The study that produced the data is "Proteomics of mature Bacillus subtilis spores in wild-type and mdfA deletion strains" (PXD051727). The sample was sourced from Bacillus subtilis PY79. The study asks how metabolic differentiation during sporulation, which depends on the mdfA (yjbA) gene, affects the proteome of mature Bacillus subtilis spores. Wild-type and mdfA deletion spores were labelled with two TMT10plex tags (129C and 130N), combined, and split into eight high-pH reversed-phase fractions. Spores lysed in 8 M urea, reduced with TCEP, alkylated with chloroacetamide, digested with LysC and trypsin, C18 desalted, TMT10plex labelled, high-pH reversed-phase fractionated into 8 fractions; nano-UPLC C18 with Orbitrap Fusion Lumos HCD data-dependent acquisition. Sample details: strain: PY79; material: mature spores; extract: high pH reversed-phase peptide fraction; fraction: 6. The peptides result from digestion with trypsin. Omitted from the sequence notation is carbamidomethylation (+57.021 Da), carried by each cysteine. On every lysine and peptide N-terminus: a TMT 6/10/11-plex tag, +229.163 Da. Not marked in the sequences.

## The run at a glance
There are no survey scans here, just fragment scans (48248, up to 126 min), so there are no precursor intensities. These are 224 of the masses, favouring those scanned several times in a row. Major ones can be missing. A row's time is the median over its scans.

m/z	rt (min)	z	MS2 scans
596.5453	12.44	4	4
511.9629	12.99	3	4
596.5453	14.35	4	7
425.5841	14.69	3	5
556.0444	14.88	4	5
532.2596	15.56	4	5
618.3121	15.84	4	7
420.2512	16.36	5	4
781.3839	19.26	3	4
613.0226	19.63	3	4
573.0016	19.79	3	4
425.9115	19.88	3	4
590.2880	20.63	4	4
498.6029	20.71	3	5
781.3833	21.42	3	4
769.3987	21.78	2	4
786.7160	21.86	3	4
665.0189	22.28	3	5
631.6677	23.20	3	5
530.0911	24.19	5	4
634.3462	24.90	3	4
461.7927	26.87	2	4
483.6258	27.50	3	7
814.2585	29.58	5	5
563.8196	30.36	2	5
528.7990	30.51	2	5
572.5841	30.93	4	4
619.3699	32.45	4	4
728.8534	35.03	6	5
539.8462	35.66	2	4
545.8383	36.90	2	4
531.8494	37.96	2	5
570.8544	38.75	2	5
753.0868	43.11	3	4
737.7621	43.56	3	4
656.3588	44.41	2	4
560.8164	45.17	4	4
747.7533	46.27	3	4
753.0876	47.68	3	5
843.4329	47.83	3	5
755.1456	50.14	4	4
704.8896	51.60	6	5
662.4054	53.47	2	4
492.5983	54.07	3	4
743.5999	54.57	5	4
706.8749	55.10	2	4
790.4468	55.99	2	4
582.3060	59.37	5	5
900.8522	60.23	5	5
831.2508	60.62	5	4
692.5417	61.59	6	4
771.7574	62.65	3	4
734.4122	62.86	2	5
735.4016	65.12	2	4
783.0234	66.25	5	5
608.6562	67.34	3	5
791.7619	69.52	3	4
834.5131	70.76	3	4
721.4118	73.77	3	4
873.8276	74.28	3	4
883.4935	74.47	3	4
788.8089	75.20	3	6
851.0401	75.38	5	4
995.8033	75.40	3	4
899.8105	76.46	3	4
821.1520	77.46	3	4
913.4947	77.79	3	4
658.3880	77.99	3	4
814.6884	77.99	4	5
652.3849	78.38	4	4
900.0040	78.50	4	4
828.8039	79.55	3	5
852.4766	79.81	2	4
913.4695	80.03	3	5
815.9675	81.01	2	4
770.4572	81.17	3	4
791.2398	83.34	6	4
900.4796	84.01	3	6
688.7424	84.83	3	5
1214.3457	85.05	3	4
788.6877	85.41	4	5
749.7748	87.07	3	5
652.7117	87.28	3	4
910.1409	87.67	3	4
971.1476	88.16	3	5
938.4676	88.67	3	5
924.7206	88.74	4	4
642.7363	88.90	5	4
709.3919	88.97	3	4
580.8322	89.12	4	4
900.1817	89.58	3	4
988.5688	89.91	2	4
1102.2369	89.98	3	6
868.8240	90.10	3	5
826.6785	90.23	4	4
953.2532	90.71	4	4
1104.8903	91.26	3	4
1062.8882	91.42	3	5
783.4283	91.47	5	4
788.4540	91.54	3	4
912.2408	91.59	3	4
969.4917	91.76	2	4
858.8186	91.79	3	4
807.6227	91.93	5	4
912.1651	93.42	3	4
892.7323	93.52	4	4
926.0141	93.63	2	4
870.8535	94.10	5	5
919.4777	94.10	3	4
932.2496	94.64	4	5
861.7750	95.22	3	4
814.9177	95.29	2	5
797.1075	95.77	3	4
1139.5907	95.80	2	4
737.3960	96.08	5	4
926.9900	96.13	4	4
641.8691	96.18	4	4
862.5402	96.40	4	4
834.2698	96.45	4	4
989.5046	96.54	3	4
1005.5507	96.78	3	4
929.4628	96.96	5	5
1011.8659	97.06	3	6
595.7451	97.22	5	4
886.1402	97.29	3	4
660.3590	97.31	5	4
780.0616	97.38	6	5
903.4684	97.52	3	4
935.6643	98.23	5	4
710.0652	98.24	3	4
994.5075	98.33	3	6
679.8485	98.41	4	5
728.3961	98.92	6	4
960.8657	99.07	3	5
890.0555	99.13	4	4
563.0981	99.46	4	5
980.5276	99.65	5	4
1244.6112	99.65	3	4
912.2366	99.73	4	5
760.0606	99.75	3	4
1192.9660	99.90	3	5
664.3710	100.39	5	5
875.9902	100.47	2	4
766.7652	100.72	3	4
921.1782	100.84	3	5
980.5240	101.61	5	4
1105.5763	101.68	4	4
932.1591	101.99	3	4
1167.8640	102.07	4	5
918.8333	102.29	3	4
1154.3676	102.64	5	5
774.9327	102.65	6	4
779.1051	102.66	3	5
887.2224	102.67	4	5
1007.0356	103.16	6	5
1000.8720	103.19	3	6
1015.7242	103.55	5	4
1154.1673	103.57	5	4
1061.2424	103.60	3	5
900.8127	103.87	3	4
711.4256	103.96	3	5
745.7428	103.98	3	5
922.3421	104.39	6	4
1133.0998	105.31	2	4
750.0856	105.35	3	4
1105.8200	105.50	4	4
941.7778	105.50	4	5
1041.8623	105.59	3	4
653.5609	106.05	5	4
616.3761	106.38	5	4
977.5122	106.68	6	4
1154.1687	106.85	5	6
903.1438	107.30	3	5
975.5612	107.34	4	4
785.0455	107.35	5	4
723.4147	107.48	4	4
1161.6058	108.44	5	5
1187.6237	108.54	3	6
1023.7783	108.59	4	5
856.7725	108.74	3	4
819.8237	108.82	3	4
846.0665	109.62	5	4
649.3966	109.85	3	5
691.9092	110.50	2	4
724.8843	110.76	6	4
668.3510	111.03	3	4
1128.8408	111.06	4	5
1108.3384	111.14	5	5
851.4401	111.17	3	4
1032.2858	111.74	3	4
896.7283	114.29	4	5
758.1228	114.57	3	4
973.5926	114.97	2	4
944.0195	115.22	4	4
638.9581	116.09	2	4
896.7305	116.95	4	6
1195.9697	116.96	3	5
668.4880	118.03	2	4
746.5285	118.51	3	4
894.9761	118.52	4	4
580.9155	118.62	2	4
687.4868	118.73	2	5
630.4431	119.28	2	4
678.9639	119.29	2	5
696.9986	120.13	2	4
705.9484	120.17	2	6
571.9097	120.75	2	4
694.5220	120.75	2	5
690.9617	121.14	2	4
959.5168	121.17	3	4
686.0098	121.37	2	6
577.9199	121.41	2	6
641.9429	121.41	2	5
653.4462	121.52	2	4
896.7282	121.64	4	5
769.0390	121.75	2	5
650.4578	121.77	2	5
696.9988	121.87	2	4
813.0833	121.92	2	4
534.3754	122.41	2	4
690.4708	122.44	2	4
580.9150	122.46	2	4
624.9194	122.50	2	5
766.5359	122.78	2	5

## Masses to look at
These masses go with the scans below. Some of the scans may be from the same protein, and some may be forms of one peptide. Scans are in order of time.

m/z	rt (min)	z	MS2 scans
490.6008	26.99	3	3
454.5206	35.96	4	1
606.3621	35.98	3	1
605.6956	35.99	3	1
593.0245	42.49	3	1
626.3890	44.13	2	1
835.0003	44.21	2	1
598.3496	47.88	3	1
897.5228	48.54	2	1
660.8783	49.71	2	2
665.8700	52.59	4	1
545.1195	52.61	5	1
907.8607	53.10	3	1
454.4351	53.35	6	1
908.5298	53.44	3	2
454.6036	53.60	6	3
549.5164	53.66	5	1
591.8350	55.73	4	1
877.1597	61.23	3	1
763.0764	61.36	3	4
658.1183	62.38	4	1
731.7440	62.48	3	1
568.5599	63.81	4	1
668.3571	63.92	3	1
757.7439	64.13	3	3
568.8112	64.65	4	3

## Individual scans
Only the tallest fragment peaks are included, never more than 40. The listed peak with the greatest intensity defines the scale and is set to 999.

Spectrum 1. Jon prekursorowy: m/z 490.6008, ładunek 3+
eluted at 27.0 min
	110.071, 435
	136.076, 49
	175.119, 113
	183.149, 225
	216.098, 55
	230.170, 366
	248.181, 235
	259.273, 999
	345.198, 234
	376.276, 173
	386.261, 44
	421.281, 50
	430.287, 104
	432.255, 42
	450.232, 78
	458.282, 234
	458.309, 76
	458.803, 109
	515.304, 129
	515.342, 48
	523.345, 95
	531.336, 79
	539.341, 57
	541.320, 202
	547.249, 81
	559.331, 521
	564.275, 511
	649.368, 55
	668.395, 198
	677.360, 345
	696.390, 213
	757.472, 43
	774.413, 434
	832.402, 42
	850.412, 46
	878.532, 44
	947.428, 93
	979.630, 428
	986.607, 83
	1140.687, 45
Matched peaks: 110.071 [imm H], 175.119 [y1], 230.170 [intact tag], 345.198 [b1], 430.287 [a2], 450.232 [y4], 458.282 [b2], 531.336 [a3], 541.320 [b3-18], 547.249 [y5-17], 559.331 [b3], 564.275 [y5], 668.395 [a4], 677.360 [y6], 696.390 [b4], 774.413 [y7]
Peptide call: DITHPINSSTR 0.99
From: Putative septation protein SpoVG (spoVG, P28015)

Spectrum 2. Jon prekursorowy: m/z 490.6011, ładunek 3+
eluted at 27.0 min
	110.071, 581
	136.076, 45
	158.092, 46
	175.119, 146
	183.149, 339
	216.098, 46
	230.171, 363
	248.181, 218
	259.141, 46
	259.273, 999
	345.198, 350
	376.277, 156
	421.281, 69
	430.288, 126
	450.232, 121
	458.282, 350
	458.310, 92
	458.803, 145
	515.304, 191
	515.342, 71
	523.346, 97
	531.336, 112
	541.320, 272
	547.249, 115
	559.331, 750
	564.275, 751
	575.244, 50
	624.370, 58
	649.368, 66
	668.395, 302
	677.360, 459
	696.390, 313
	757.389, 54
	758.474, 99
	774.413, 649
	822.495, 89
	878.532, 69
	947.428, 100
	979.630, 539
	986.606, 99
Same precursor as scan 1 and at about the same time. Recurring here: scan 1's b2, b3, b4, y1, y4, y5, y6 and y7.
Matched peaks: 110.071 [imm H], 158.092 [y1-17], 175.119 [y1], 230.171 [intact tag], 259.141 [y2-17], 345.198 [b1], 430.288 [a2], 450.232 [y4], 458.282 [b2], 531.336 [a3], 541.320 [b3-18], 547.249 [y5-17], 559.331 [b3], 564.275 [y5], 668.395 [a4], 677.360 [y6], 696.390 [b4], 757.389 [y7-17], 774.413 [y7]
Peptide call: DITHPINSSTR 0.99
From: Putative septation protein SpoVG (spoVG, P28015)

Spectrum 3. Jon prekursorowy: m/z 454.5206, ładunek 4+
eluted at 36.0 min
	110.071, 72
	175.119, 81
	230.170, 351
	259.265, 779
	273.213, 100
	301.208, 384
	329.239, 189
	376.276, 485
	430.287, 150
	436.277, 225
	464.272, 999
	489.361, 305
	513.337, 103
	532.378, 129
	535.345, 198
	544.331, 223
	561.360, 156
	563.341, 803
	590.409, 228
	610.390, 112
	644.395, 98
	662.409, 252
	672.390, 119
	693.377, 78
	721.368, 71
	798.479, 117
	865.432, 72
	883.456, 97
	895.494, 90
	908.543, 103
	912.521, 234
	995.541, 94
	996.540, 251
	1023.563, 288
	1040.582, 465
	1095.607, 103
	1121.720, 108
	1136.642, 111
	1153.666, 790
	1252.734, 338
Matched peaks: 110.071 [imm H], 175.119 [y1], 230.170 [intact tag], 273.213 [a1], 301.208 [b1], 436.277 [a2], 464.272 [b2], 532.378 [y2], 535.345 [a3], 563.341 [b3], 644.395 [b4-18], 662.409 [b4], 798.479 [y4], 895.494 [y5-17], 912.521 [y5], 1023.563 [y6-17], 1040.582 [y6], 1136.642 [b8-18], 1153.666 [y7], 1252.734 [y8]
Peptide call: AYVVLQNHEKR 0.99
From: Uncharacterized acyl--CoA ligase YtcI (ytcI, C0SPB0)

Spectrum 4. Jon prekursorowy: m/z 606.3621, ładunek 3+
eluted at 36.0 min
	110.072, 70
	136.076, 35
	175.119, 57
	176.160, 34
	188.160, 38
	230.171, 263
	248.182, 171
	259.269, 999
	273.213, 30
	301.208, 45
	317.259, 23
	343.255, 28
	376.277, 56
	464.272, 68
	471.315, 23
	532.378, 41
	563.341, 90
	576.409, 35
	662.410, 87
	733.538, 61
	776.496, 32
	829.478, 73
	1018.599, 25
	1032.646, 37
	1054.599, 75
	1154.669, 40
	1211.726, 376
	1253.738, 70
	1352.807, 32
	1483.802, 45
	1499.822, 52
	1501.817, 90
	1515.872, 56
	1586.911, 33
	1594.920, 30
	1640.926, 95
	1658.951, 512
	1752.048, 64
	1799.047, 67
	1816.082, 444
Matched peaks: 110.072 [imm H], 136.076 [imm Y], 175.119 [y1], 230.171 [intact tag], 273.213 [a1], 301.208 [b1], 464.272 [b2], 532.378 [y2], 563.341 [b3], 662.410 [b4]
Peptide call: AYVVLQNHEKR as its M+2 isotope 0.80; else AYVVLQN(deam)HEKR as its M+1 isotope 0.05
The 1 Da shift has two readings: isotope or deamidation.
From: Uncharacterized acyl--CoA ligase YtcI (ytcI, C0SPB0)

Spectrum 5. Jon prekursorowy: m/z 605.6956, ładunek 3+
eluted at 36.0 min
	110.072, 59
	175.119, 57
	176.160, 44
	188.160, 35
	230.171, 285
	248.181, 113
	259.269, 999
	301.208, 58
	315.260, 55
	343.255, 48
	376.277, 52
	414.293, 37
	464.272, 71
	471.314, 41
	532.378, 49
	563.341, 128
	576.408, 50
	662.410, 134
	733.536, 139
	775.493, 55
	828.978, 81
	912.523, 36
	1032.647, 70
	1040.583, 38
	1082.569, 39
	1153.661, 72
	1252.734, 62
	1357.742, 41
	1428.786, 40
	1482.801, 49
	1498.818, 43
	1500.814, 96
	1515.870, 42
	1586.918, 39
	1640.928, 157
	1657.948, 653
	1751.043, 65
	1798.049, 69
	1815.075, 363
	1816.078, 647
Same neutral mass as scan 3, in a different charge state and at about the same time. Shared peaks include that scan's b3, b4, y1, y2, y5, y6, y7 and y8.
Matched peaks: 110.072 [imm H], 175.119 [y1], 230.171 [intact tag], 301.208 [b1], 464.272 [b2], 532.378 [y2], 563.341 [b3], 662.410 [b4], 775.493 [b5], 912.523 [y5], 1040.583 [y6], 1153.661 [y7], 1252.734 [y8], 1815.075 [parent], 1816.078 [parent iso1]
Peptide call: AYVVLQNHEKR 0.99
From: Uncharacterized acyl--CoA ligase YtcI (ytcI, C0SPB0)

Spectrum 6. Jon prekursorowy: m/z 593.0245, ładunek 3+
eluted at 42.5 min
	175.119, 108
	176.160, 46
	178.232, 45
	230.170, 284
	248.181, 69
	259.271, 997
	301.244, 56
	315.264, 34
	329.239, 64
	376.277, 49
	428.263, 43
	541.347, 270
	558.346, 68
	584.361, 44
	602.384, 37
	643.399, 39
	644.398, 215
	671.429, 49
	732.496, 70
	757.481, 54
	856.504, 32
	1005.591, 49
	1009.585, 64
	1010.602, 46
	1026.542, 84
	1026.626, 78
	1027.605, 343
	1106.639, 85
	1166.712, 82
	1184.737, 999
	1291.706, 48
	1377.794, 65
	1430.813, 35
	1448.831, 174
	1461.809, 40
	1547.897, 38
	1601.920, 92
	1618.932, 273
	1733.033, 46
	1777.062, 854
Matched peaks: 175.119 [y1], 230.170 [intact tag], 301.244 [a1], 329.239 [b1], 558.346 [b4], 602.384 [y3-17], 671.429 [b5], 732.496 [y4], 1005.591 [y7], 1106.639 [y8], 1377.794 [y11], 1430.813 [y12-18], 1448.831 [y12], 1777.062 [parent]
Peptide call: VAGTITGSEISKR 0.90
From: Glutamate synthase [NADPH] large chain (gltA, P39812)

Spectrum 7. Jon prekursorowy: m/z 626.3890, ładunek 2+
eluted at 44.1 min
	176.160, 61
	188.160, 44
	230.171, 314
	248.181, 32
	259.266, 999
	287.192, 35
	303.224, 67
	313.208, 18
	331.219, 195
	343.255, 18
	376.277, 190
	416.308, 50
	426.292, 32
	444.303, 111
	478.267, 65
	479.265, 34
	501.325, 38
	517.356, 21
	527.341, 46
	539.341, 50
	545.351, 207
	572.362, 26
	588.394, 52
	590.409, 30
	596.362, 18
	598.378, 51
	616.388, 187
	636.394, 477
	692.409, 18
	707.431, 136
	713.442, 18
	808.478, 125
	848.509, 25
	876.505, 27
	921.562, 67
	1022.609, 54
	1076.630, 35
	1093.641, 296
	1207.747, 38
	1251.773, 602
Matched peaks: 230.171 [intact tag], 303.224 [a1], 331.219 [b1], 376.277 [y1], 416.308 [a2], 426.292 [b2-18], 444.303 [b2], 517.356 [a3], 527.341 [b3-18], 539.341 [y2], 545.351 [b3], 588.394 [a4], 598.378 [b4-18], 616.388 [b4], 636.394 [y3], 707.431 [y4], 713.442 [b5], 808.478 [y5], 848.509 [a6], 876.505 [b6], 921.562 [y6], 1251.773 [parent]
Peptide call: TITAPYK 0.99
From: Uncharacterized acyl--CoA ligase YtcI (ytcI, C0SPB0)

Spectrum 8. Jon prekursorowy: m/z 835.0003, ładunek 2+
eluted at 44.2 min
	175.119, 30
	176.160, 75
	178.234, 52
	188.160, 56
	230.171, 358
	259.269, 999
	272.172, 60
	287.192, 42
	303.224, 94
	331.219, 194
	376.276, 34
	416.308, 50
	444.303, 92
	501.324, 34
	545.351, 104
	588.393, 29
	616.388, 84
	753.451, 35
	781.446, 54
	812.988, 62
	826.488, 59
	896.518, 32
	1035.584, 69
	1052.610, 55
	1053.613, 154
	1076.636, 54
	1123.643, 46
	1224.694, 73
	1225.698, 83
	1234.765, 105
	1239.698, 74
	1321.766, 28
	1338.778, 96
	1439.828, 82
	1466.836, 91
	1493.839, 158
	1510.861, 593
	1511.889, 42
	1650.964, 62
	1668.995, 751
Matched peaks: 175.119 [y1], 230.171 [intact tag], 272.172 [y2], 303.224 [a1], 331.219 [b1], 416.308 [a2], 444.303 [b2], 545.351 [b3], 588.393 [a4], 616.388 [b4], 1035.584 [y6-17], 1052.610 [y6], 1053.613 [y6 iso1], 1123.643 [y7], 1224.694 [y8], 1225.698 [y8 iso1]
Peptide call: TITAPYKYPR as its M+1 isotope 0.99
From: Uncharacterized acyl--CoA ligase YtcI (ytcI, C0SPB0)

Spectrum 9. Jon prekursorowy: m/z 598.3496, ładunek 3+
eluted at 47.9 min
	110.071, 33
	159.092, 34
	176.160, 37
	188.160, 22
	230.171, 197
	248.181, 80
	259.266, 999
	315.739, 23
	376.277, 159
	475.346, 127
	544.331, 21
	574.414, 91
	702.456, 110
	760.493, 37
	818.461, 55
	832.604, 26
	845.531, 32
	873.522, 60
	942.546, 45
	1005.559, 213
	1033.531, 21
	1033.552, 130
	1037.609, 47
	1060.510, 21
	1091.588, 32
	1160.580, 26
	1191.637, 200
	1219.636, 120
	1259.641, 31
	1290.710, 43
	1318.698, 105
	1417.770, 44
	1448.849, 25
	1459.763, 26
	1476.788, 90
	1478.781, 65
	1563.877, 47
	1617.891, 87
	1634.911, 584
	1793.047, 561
Matched peaks: 159.092 [imm W], 230.171 [intact tag], 376.277 [y1], 832.604 [y3], 1060.510 [b7], 1417.770 [b8], 1448.849 [y8], 1793.047 [parent]
Peptide call: DGNCWVVKK 0.90
From: Spore coat protein G (cotG, P39801)

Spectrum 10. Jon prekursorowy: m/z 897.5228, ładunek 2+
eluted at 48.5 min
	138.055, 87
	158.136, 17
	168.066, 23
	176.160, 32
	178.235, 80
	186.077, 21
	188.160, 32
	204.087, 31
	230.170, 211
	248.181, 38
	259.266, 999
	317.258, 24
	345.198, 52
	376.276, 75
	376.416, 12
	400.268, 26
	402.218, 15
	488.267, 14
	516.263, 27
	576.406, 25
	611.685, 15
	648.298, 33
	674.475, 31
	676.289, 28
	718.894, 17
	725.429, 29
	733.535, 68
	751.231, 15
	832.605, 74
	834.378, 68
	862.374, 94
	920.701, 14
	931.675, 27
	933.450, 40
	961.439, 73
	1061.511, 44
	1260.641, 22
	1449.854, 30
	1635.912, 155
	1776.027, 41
Matched peaks: 230.170 [intact tag], 345.198 [b1], 376.276 [y1], 402.218 [b2], 488.267 [a3], 516.263 [b3], 648.298 [a4], 676.289 [b4], 733.535 [y2], 832.605 [y3], 834.378 [a5], 862.374 [b5], 931.675 [y4], 933.450 [a6], 961.439 [b6]
Peptide call: DGNCWVVKK as its M+1 isotope 0.99
From: Spore coat protein G (cotG, P39801)

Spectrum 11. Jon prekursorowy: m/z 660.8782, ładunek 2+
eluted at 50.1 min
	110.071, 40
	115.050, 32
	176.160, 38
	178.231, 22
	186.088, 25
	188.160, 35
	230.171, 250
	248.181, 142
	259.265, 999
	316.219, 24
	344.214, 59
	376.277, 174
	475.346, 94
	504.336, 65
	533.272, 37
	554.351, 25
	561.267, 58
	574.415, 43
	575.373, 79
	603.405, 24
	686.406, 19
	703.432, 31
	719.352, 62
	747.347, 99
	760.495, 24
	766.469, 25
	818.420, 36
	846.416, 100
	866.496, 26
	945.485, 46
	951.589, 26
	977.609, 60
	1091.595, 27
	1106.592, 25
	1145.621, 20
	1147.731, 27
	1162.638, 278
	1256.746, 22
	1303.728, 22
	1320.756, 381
Matched peaks: 230.171 [intact tag], 376.277 [y1], 475.346 [y2], 533.272 [a3], 561.267 [b3], 574.415 [y3], 719.352 [a4], 747.347 [b4], 760.495 [y4], 818.420 [a5], 846.416 [b5], 945.485 [b6], 1320.756 [parent]
Peptide call: GNCWVVK 0.95
From: Spore coat protein G (cotG, P39801)

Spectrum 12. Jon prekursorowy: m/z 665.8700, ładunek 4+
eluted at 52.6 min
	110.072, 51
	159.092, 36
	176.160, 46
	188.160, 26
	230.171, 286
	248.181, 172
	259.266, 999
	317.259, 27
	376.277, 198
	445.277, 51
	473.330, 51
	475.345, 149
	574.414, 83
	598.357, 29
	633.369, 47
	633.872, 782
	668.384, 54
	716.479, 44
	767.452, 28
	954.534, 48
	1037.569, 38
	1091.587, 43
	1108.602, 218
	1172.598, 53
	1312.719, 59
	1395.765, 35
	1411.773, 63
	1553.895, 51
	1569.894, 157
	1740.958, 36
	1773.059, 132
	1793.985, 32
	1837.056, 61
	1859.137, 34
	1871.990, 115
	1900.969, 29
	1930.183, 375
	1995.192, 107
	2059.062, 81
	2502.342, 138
Relative to scan 11, this peptide measures about 1339.71 Da heavier. Shared peaks include scan 11's y1, y2 and y3.
Matched peaks: 159.092 [imm W], 230.171 [intact tag], 376.277 [y1], 475.345 [y2], 574.414 [y3], 716.479 [b2], 1091.587 [y7], 1569.894 [b6], 1740.958 [b8]
Peptide call: KEYW(diox)KDGNCWVVK 0.85
From: Spore coat protein G (cotG, P39801)

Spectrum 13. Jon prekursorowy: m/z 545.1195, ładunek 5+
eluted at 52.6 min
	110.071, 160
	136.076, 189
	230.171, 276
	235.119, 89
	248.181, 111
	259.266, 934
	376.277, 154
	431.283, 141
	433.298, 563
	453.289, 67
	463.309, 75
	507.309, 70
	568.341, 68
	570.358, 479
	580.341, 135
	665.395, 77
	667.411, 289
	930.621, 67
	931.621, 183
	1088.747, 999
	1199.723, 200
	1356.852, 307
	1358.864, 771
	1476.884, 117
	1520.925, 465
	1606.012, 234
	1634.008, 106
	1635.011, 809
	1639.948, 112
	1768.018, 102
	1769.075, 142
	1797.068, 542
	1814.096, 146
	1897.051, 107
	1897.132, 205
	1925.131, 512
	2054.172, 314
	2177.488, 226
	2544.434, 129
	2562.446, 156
Matched peaks: 110.071 [imm H], 136.076 [imm Y], 230.171 [intact tag], 376.277 [y1], 433.298 [y2], 570.358 [y3], 667.411 [y4], 1358.864 [b6], 1635.011 [b8]
Peptide call: KEGLKDYLYQEPHGK 0.90
From: Spore coat protein G (cotG, P39801)

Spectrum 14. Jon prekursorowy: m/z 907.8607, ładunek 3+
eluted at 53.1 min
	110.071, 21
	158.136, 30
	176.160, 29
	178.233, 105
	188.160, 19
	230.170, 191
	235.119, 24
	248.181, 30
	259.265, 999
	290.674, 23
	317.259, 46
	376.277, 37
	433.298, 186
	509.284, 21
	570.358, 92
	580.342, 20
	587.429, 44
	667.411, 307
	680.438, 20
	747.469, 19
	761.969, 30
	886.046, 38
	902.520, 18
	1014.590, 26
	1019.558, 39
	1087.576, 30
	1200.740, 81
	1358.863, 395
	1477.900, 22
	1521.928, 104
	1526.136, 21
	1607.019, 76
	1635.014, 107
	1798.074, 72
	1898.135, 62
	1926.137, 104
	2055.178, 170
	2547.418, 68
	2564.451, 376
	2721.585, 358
The same neutral mass as scan 13, at another charge and at about the same time. Recurring here: that scan's b6, b8, y1, y2, y3 and y4.
Matched peaks: 110.071 [imm H], 230.170 [intact tag], 376.277 [y1], 433.298 [y2], 570.358 [y3], 587.429 [b1], 667.411 [y4], 1087.576 [y7], 1358.863 [b6], 1521.928 [b7], 1607.019 [a8], 1635.014 [b8], 1798.074 [b9], 1898.135 [a10], 1926.137 [b10], 2055.178 [b11], 2721.585 [parent]
Peptide call: KEGLKDYLYQEPHGK 0.99
From: Spore coat protein G (cotG, P39801)

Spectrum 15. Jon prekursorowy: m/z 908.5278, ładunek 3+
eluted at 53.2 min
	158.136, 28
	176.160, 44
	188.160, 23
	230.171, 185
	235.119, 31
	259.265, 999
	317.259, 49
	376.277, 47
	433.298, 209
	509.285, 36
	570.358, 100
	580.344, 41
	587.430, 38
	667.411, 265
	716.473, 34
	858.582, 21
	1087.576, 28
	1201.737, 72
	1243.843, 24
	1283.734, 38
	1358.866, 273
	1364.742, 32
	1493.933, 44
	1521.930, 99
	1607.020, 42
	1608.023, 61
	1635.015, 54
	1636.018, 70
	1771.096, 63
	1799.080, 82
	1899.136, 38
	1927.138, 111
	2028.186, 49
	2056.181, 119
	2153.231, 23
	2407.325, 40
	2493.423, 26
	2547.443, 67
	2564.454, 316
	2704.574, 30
Matched peaks: 230.171 [intact tag], 376.277 [y1], 433.298 [y2], 570.358 [y3], 587.430 [b1], 667.411 [y4], 716.473 [b2], 1087.576 [y7], 1243.843 [b5], 1358.866 [b6], 1493.933 [a7], 1521.930 [b7], 1607.020 [a8], 1608.023 [a8 iso1], 1635.015 [b8], 1636.018 [b8 iso1]
Peptide call: KEGLKDYLYQEPHGK as its M+2 isotope 0.90; else KEGLKDYLYQ(deam)EPHGK as its M+1 isotope 0.05
The 1 Da shift has two readings: isotope or deamidation.
From: Spore coat protein G (cotG, P39801)

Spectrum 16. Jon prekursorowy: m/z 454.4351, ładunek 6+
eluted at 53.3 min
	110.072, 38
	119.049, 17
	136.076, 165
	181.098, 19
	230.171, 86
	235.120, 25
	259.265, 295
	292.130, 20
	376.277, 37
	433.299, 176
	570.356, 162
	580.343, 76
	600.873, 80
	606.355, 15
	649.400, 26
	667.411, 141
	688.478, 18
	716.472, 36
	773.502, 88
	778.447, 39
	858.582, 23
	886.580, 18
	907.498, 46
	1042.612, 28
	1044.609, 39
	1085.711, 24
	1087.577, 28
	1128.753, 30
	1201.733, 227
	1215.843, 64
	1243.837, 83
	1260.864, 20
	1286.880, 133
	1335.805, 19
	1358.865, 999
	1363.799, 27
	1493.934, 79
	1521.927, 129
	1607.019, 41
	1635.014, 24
The same neutral mass as scan 13, in a different charge state. Recurring here: that scan's b6, b8, y1, y2, y3 and y4.
Matched peaks: 110.072 [imm H], 136.076 [imm Y], 230.171 [intact tag], 235.120 [int. PH], 292.130 [int. YQ], 376.277 [y1], 433.299 [y2], 570.356 [y3], 649.400 [y4-18], 667.411 [y4], 688.478 [a2], 716.472 [b2], 773.502 [b3], 778.447 [y5-18], 858.582 [a4], 886.580 [b4], 1087.577 [y7], 1215.843 [a5], 1243.837 [b5], 1358.865 [b6], 1493.934 [a7], 1521.927 [b7], 1607.019 [a8], 1635.014 [b8]
Peptide call: KEGLKDYLYQEPHGK 0.99
From: Spore coat protein G (cotG, P39801)

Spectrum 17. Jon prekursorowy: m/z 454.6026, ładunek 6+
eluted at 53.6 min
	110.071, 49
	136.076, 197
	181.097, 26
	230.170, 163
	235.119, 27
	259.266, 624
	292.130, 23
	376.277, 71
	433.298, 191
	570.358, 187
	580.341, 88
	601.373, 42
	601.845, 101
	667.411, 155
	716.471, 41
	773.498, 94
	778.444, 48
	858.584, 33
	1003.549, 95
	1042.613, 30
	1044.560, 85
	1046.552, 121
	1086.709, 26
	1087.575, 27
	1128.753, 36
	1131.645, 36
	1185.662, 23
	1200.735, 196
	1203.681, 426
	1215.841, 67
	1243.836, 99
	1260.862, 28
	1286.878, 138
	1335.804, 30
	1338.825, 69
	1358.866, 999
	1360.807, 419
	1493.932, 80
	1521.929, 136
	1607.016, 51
Matched peaks: 110.071 [imm H], 136.076 [imm Y], 230.170 [intact tag], 235.119 [int. PH], 292.130 [int. YQ], 376.277 [y1], 433.298 [y2], 570.358 [y3], 667.411 [y4], 716.471 [b2], 773.498 [b3], 778.444 [y5-18], 1087.575 [y7], 1215.841 [a5], 1243.836 [b5], 1358.866 [b6], 1493.932 [a7], 1521.929 [b7]
Peptide call: KEGLKDYLYQEPHGK as its M+1 isotope 0.99
From: Spore coat protein G (cotG, P39801)

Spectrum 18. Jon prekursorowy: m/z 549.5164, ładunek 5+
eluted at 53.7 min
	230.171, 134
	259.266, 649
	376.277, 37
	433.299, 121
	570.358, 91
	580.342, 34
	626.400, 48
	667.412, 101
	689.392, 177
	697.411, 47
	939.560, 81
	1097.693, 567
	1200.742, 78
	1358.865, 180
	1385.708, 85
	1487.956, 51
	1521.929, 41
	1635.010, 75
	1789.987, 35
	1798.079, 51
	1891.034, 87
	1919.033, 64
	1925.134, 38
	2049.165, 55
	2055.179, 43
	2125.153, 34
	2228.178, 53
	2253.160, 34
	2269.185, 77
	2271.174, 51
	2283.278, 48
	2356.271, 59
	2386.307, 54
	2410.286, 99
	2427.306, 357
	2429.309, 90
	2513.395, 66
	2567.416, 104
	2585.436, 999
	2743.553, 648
Matched peaks: 230.171 [intact tag], 376.277 [y1], 433.299 [y2], 570.358 [y3], 667.412 [y4], 1358.865 [b6], 1385.708 [y9], 1521.929 [b7], 1635.010 [b8], 1798.079 [b9], 2743.553 [parent]
Peptide call: KEGLKDYLYQEPHGK with a sodium ion in place of a proton (+21.982 Da); the site is not settled 0.40
From: Spore coat protein G (cotG, P39801), if the peptide is right

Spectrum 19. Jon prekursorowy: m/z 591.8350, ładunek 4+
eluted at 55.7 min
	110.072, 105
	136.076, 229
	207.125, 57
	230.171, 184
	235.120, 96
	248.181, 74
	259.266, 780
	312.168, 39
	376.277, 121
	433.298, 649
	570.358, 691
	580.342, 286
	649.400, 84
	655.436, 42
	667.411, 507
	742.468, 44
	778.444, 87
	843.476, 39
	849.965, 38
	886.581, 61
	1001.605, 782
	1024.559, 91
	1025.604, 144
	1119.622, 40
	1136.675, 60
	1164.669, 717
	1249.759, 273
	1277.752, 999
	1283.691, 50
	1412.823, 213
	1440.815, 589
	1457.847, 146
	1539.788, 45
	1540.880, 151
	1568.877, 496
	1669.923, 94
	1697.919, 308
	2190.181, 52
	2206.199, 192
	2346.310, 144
Relative to scan 14, this peptide measures about 357.25 Da lighter. Recurring here: that scan's y1, y2, y3 and y4. Shifted by that mass: that scan's b6 to 1001.605 (b5 here), b7 to 1164.669 (b6 here), b8 to 1277.752 (b7 here), b9 to 1440.815 (b8 here), b10 to 1568.877 (b9 here).
Matched peaks: 110.072 [imm H], 136.076 [imm Y], 207.125 [int. PH-28], 230.171 [intact tag], 235.120 [int. PH], 376.277 [y1], 433.298 [y2], 570.358 [y3], 649.400 [y4-18], 667.411 [y4], 778.444 [y5-18], 886.581 [b4], 1001.605 [b5], 1136.675 [a6], 1164.669 [b6], 1249.759 [a7], 1277.752 [b7], 1412.823 [a8], 1440.815 [b8], 1540.880 [a9], 1568.877 [b9], 1669.923 [a10], 1697.919 [b10]
Peptide call: EGLKDYLYQEPHGK 0.99
From: Spore coat protein G (cotG, P39801)

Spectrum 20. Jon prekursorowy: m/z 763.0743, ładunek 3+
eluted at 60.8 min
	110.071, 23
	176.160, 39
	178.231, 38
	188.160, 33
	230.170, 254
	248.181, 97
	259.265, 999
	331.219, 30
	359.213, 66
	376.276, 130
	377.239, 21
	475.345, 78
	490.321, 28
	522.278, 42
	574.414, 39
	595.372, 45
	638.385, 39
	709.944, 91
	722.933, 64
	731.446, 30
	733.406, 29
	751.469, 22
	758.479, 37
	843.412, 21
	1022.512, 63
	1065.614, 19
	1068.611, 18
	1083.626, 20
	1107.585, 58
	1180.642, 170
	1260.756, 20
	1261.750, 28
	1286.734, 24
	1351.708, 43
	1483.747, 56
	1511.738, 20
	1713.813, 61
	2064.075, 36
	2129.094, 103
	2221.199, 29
Compared with scan 11, the neutral mass is about 966.46 Da heavier. The peaks in common include scan 11's y1, y2 and y3. Moved by the same mass: scan 11's b4 to 1713.813 (b9 here).
Matched peaks: 230.170 [intact tag], 331.219 [a1], 359.213 [b1], 376.276 [y1], 475.345 [y2], 522.278 [b2], 574.414 [y3], 758.479 [y4-18], 1065.614 [b4], 1107.585 [y7], 1180.642 [b5], 1351.708 [b7], 1483.747 [a8], 1511.738 [b8], 1713.813 [b9]
Peptide call: EYWKDGNCW(ox)VVK 0.90
From: Spore coat protein G (cotG, P39801)

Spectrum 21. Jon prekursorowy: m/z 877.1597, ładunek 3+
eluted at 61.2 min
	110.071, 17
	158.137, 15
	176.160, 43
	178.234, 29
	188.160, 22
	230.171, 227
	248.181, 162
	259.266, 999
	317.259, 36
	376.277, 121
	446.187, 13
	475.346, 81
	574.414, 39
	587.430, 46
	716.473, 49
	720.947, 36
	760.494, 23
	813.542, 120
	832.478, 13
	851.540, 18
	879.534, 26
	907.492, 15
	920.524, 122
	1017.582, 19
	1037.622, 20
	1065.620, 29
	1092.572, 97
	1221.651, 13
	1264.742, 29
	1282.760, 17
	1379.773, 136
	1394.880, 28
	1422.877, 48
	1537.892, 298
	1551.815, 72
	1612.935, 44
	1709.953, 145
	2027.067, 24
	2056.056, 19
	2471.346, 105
Against scan 12, this peptide measures about 30.99 Da lighter. The peaks in common include scan 12's b2, y1, y2 and y3. Moved by the same mass: that scan's b8 to 1709.953.
Matched peaks: 230.171 [intact tag], 376.277 [y1], 446.187 [int. CWV], 475.346 [y2], 574.414 [y3], 587.430 [b1], 716.473 [b2], 760.494 [y4], 851.540 [a3], 879.534 [b3], 920.524 [y5], 1037.622 [a4], 1065.620 [b4], 1092.572 [y7], 1394.880 [a5], 1422.877 [b5], 1537.892 [b6], 1709.953 [b8], 2056.056 [b10]
Peptide call: KEYWKDGN(deam)CWVVK 0.99
From: Spore coat protein G (cotG, P39801)

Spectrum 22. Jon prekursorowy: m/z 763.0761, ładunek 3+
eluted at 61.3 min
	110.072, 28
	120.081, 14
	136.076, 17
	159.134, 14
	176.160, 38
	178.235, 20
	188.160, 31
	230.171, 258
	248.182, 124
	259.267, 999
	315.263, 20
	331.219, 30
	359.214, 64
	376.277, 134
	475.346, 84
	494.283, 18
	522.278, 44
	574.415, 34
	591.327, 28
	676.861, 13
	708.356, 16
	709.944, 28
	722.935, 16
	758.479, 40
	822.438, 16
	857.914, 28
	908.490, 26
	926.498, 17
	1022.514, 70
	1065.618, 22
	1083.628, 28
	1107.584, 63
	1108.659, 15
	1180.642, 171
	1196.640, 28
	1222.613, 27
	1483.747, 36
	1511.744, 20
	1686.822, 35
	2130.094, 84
The same precursor as scan 20. The peaks in common include that scan's b2, b4, b5, b8, y1, y2, y3 and y7.
Matched peaks: 136.076 [imm Y], 230.171 [intact tag], 331.219 [a1], 359.214 [b1], 376.277 [y1], 475.346 [y2], 494.283 [a2], 522.278 [b2], 574.415 [y3], 708.356 [b3], 758.479 [y4-18], 822.438 [int. YWKD], 1065.618 [b4], 1107.584 [y7], 1180.642 [b5], 1222.613 [y8], 1483.747 [a8], 1511.744 [b8]
Peptide call: EYWKDGNCW(ox)VVK 0.90
From: Spore coat protein G (cotG, P39801)

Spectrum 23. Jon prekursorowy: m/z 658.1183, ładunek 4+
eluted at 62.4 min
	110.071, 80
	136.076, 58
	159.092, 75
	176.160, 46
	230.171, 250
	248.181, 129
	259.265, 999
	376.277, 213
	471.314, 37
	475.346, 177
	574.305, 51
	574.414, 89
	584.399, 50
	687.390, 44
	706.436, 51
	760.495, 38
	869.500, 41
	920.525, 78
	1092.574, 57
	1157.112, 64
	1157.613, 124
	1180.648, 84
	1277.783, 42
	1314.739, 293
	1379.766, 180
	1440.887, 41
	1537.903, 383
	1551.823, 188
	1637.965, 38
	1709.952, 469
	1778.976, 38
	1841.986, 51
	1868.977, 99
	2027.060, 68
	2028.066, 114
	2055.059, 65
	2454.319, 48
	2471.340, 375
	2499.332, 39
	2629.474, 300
Same neutral mass as scan 21, in a different charge state. Recurring here: that scan's b6, b8, y1, y2, y3, y4, y5 and y7.
Matched peaks: 136.076 [imm Y], 159.092 [imm W], 230.171 [intact tag], 376.277 [y1], 475.346 [y2], 574.414 [y3], 760.495 [y4], 920.525 [y5], 1092.574 [y7], 1537.903 [b6], 1709.952 [b8], 2629.474 [parent]
Peptide call: KEYWKDGN(deam)CWVVK 0.98
From: Spore coat protein G (cotG, P39801)

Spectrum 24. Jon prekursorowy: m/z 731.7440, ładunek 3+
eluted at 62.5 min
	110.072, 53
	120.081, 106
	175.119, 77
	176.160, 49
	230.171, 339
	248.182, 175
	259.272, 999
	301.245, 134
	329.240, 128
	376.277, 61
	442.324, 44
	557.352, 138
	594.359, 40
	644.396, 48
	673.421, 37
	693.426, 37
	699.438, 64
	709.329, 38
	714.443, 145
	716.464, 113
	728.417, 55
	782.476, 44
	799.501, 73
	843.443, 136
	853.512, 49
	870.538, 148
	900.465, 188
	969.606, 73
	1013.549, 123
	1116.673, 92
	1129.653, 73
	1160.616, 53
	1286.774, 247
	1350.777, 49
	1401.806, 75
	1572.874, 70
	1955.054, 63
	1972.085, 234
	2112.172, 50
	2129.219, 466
Matched peaks: 120.081 [imm F], 175.119 [y1], 230.171 [intact tag], 301.245 [a1], 329.240 [b1], 442.324 [b2], 557.352 [b3], 699.438 [y4-17], 716.464 [y4], 728.417 [b5], 799.501 [y5-64], 843.443 [b6], 870.538 [y6-64], 900.465 [b7], 969.606 [y7-64], 1013.549 [b8], 1116.673 [y8-64], 1160.616 [b9], 1286.774 [y10-64], 1350.777 [y10], 1401.806 [y11-64], 1572.874 [y13-64]
Peptide call: VIDGNN(deam)GLFVAM(ox)PSKR 0.99
From: Putative septation protein SpoVG (spoVG, P28015)

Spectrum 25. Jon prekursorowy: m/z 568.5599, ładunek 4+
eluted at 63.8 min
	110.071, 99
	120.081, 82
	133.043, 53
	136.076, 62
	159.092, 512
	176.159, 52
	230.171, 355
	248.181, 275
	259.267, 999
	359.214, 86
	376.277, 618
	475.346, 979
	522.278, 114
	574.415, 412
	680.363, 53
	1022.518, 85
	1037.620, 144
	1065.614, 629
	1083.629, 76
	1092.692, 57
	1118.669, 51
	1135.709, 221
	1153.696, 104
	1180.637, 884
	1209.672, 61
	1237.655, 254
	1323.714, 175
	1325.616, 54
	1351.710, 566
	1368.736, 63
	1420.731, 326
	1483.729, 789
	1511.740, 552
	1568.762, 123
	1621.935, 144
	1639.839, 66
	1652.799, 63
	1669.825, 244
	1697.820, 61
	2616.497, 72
Compared with scan 20, the neutral mass is about 15.99 Da lighter. Recurring here: that scan's b2, b4, b5, b7, b8, y1, y2 and y3. Moved by the same mass: scan 20's b9 to 1697.820.
Matched peaks: 133.043 [imm C(cam)], 136.076 [imm Y], 159.092 [imm W], 230.171 [intact tag], 359.214 [b1], 376.277 [y1], 475.346 [y2], 522.278 [b2], 574.415 [y3], 680.363 [a3], 1037.620 [a4], 1065.614 [b4], 1180.637 [b5], 1209.672 [a6], 1237.655 [b6], 1323.714 [a7], 1351.710 [b7], 1511.740 [b8], 1669.825 [a9], 1697.820 [b9]
Peptide call: EYWKDGNCWVVK 0.99
From: Spore coat protein G (cotG, P39801)

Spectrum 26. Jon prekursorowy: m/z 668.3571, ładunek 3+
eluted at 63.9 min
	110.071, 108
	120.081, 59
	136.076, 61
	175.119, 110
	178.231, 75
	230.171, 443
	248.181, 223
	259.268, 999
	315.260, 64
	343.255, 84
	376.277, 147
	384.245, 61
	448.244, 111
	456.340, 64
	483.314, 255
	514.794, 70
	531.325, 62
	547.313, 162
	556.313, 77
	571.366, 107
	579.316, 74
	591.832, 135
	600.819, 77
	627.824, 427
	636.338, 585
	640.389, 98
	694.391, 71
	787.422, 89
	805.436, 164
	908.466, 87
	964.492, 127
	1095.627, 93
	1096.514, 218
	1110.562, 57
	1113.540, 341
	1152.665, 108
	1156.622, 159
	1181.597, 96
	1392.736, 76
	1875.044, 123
Matched peaks: no ion series assigned
Peptide call: no peptide assigned

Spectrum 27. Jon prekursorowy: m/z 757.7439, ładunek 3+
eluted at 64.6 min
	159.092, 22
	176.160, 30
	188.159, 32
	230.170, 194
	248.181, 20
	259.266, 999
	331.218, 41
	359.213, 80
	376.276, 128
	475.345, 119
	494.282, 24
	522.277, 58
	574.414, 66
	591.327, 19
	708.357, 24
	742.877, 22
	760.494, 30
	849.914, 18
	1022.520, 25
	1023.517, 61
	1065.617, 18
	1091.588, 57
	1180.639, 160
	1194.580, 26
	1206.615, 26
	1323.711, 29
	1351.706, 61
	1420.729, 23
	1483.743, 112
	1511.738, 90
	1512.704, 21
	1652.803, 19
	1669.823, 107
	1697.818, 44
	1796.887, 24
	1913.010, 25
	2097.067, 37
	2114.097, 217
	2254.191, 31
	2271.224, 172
The same neutral mass as scan 25, at another charge. Recurring here: that scan's b4, b5, b7, b8, b9, y1, y2 and y3.
Matched peaks: 159.092 [imm W], 230.170 [intact tag], 331.218 [a1], 359.213 [b1], 376.276 [y1], 475.345 [y2], 494.282 [a2], 522.277 [b2], 574.414 [y3], 708.357 [b3], 760.494 [y4], 1065.617 [b4], 1091.588 [y7], 1180.639 [b5], 1206.615 [y8], 1323.711 [a7], 1351.706 [b7], 1483.743 [a8], 1511.738 [b8], 1669.823 [a9], 1697.818 [b9], 1796.887 [b10], 1913.010 [y11], 2271.224 [parent]
Peptide call: EYWKDGNCWVVK 0.99
From: Spore coat protein G (cotG, P39801)

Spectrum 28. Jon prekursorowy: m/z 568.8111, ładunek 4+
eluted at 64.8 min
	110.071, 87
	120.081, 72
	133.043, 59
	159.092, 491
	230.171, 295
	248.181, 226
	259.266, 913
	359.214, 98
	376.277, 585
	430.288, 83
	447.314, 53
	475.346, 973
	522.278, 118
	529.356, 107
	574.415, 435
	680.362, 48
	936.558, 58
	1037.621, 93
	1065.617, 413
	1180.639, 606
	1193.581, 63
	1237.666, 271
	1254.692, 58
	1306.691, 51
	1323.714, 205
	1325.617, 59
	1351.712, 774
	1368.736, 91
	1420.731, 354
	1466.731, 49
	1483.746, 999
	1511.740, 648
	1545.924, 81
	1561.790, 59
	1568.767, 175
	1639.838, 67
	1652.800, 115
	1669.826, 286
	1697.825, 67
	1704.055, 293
Matched peaks: 133.043 [imm C(cam)], 159.092 [imm W], 230.171 [intact tag], 359.214 [b1], 376.277 [y1], 475.346 [y2], 522.278 [b2], 574.415 [y3], 680.362 [a3], 1037.621 [a4], 1065.617 [b4], 1180.639 [b5], 1237.666 [b6], 1323.714 [a7], 1351.712 [b7], 1483.746 [a8], 1511.740 [b8], 1669.826 [a9], 1697.825 [b9]
Peptide call: EYWKDGNCWVVK as its M+1 isotope 0.99
From: Spore coat protein G (cotG, P39801)

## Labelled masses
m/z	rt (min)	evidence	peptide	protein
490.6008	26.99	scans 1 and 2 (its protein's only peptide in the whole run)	DITHPINSSTR	spoVG (rests on one peptide)
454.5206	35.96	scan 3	AYVVLQNHEKR	ytcI
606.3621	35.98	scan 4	AYVVLQNHEKR as its M+2 isotope (uncertain)	ytcI
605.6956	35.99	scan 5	AYVVLQNHEKR	ytcI
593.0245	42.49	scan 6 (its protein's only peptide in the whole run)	VAGTITGSEISKR	gltA (rests on one peptide)
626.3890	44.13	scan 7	TITAPYK	ytcI
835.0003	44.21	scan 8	TITAPYKYPR as its M+1 isotope	ytcI
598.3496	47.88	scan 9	DGNCWVVKK	cotG
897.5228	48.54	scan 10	DGNCWVVKK as its M+1 isotope	cotG
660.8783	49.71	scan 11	GNCWVVK	cotG
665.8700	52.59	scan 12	KEYW(diox)KDGNCWVVK	cotG
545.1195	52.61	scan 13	KEGLKDYLYQEPHGK	cotG
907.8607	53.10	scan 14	KEGLKDYLYQEPHGK	cotG
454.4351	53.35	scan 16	KEGLKDYLYQEPHGK	cotG
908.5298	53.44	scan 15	KEGLKDYLYQEPHGK as its M+2 isotope	cotG
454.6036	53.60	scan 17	KEGLKDYLYQEPHGK as its M+1 isotope	cotG
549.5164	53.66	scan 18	KEGLKDYLYQEPHGK with a sodium ion in place of a proton (+21.982 Da); the site is not settled (only a guess)	cotG, if the peptide is right
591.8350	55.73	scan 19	EGLKDYLYQEPHGK	cotG
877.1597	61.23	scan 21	KEYWKDGN(deam)CWVVK	cotG
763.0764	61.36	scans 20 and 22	EYWKDGNCW(ox)VVK	cotG
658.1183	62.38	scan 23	KEYWKDGN(deam)CWVVK	cotG
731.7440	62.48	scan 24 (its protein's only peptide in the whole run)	VIDGNN(deam)GLFVAM(ox)PSKR	spoVG (rests on one peptide)
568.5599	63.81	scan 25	EYWKDGNCWVVK	cotG
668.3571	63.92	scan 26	unknown	-
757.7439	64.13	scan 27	EYWKDGNCWVVK	cotG
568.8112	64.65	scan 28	EYWKDGNCWVVK as its M+1 isotope	cotG

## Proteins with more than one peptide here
- Scans 1, 2 and 24: 2 peptides of Putative septation protein SpoVG (spoVG, P28015). These scans cover residues 36-51 and 59-69 of its 97 residues.
- Scans 3, 4, 5, 7 and 8: 3 peptides of Uncharacterized acyl--CoA ligase YtcI (ytcI, C0SPB0). These scans cover residues 462-472 and 486-495 of its 529 residues.
- Scans 9, 10, 11, 12, 13, 14, 15, 16, 17, 19, 20, 21, 22, 23, 25, 27 and 28: 6 peptides of Spore coat protein G (cotG, P39801). These scans cover residues 18-32 and 179-192 of its 195 residues. Scan 18 may belong here too.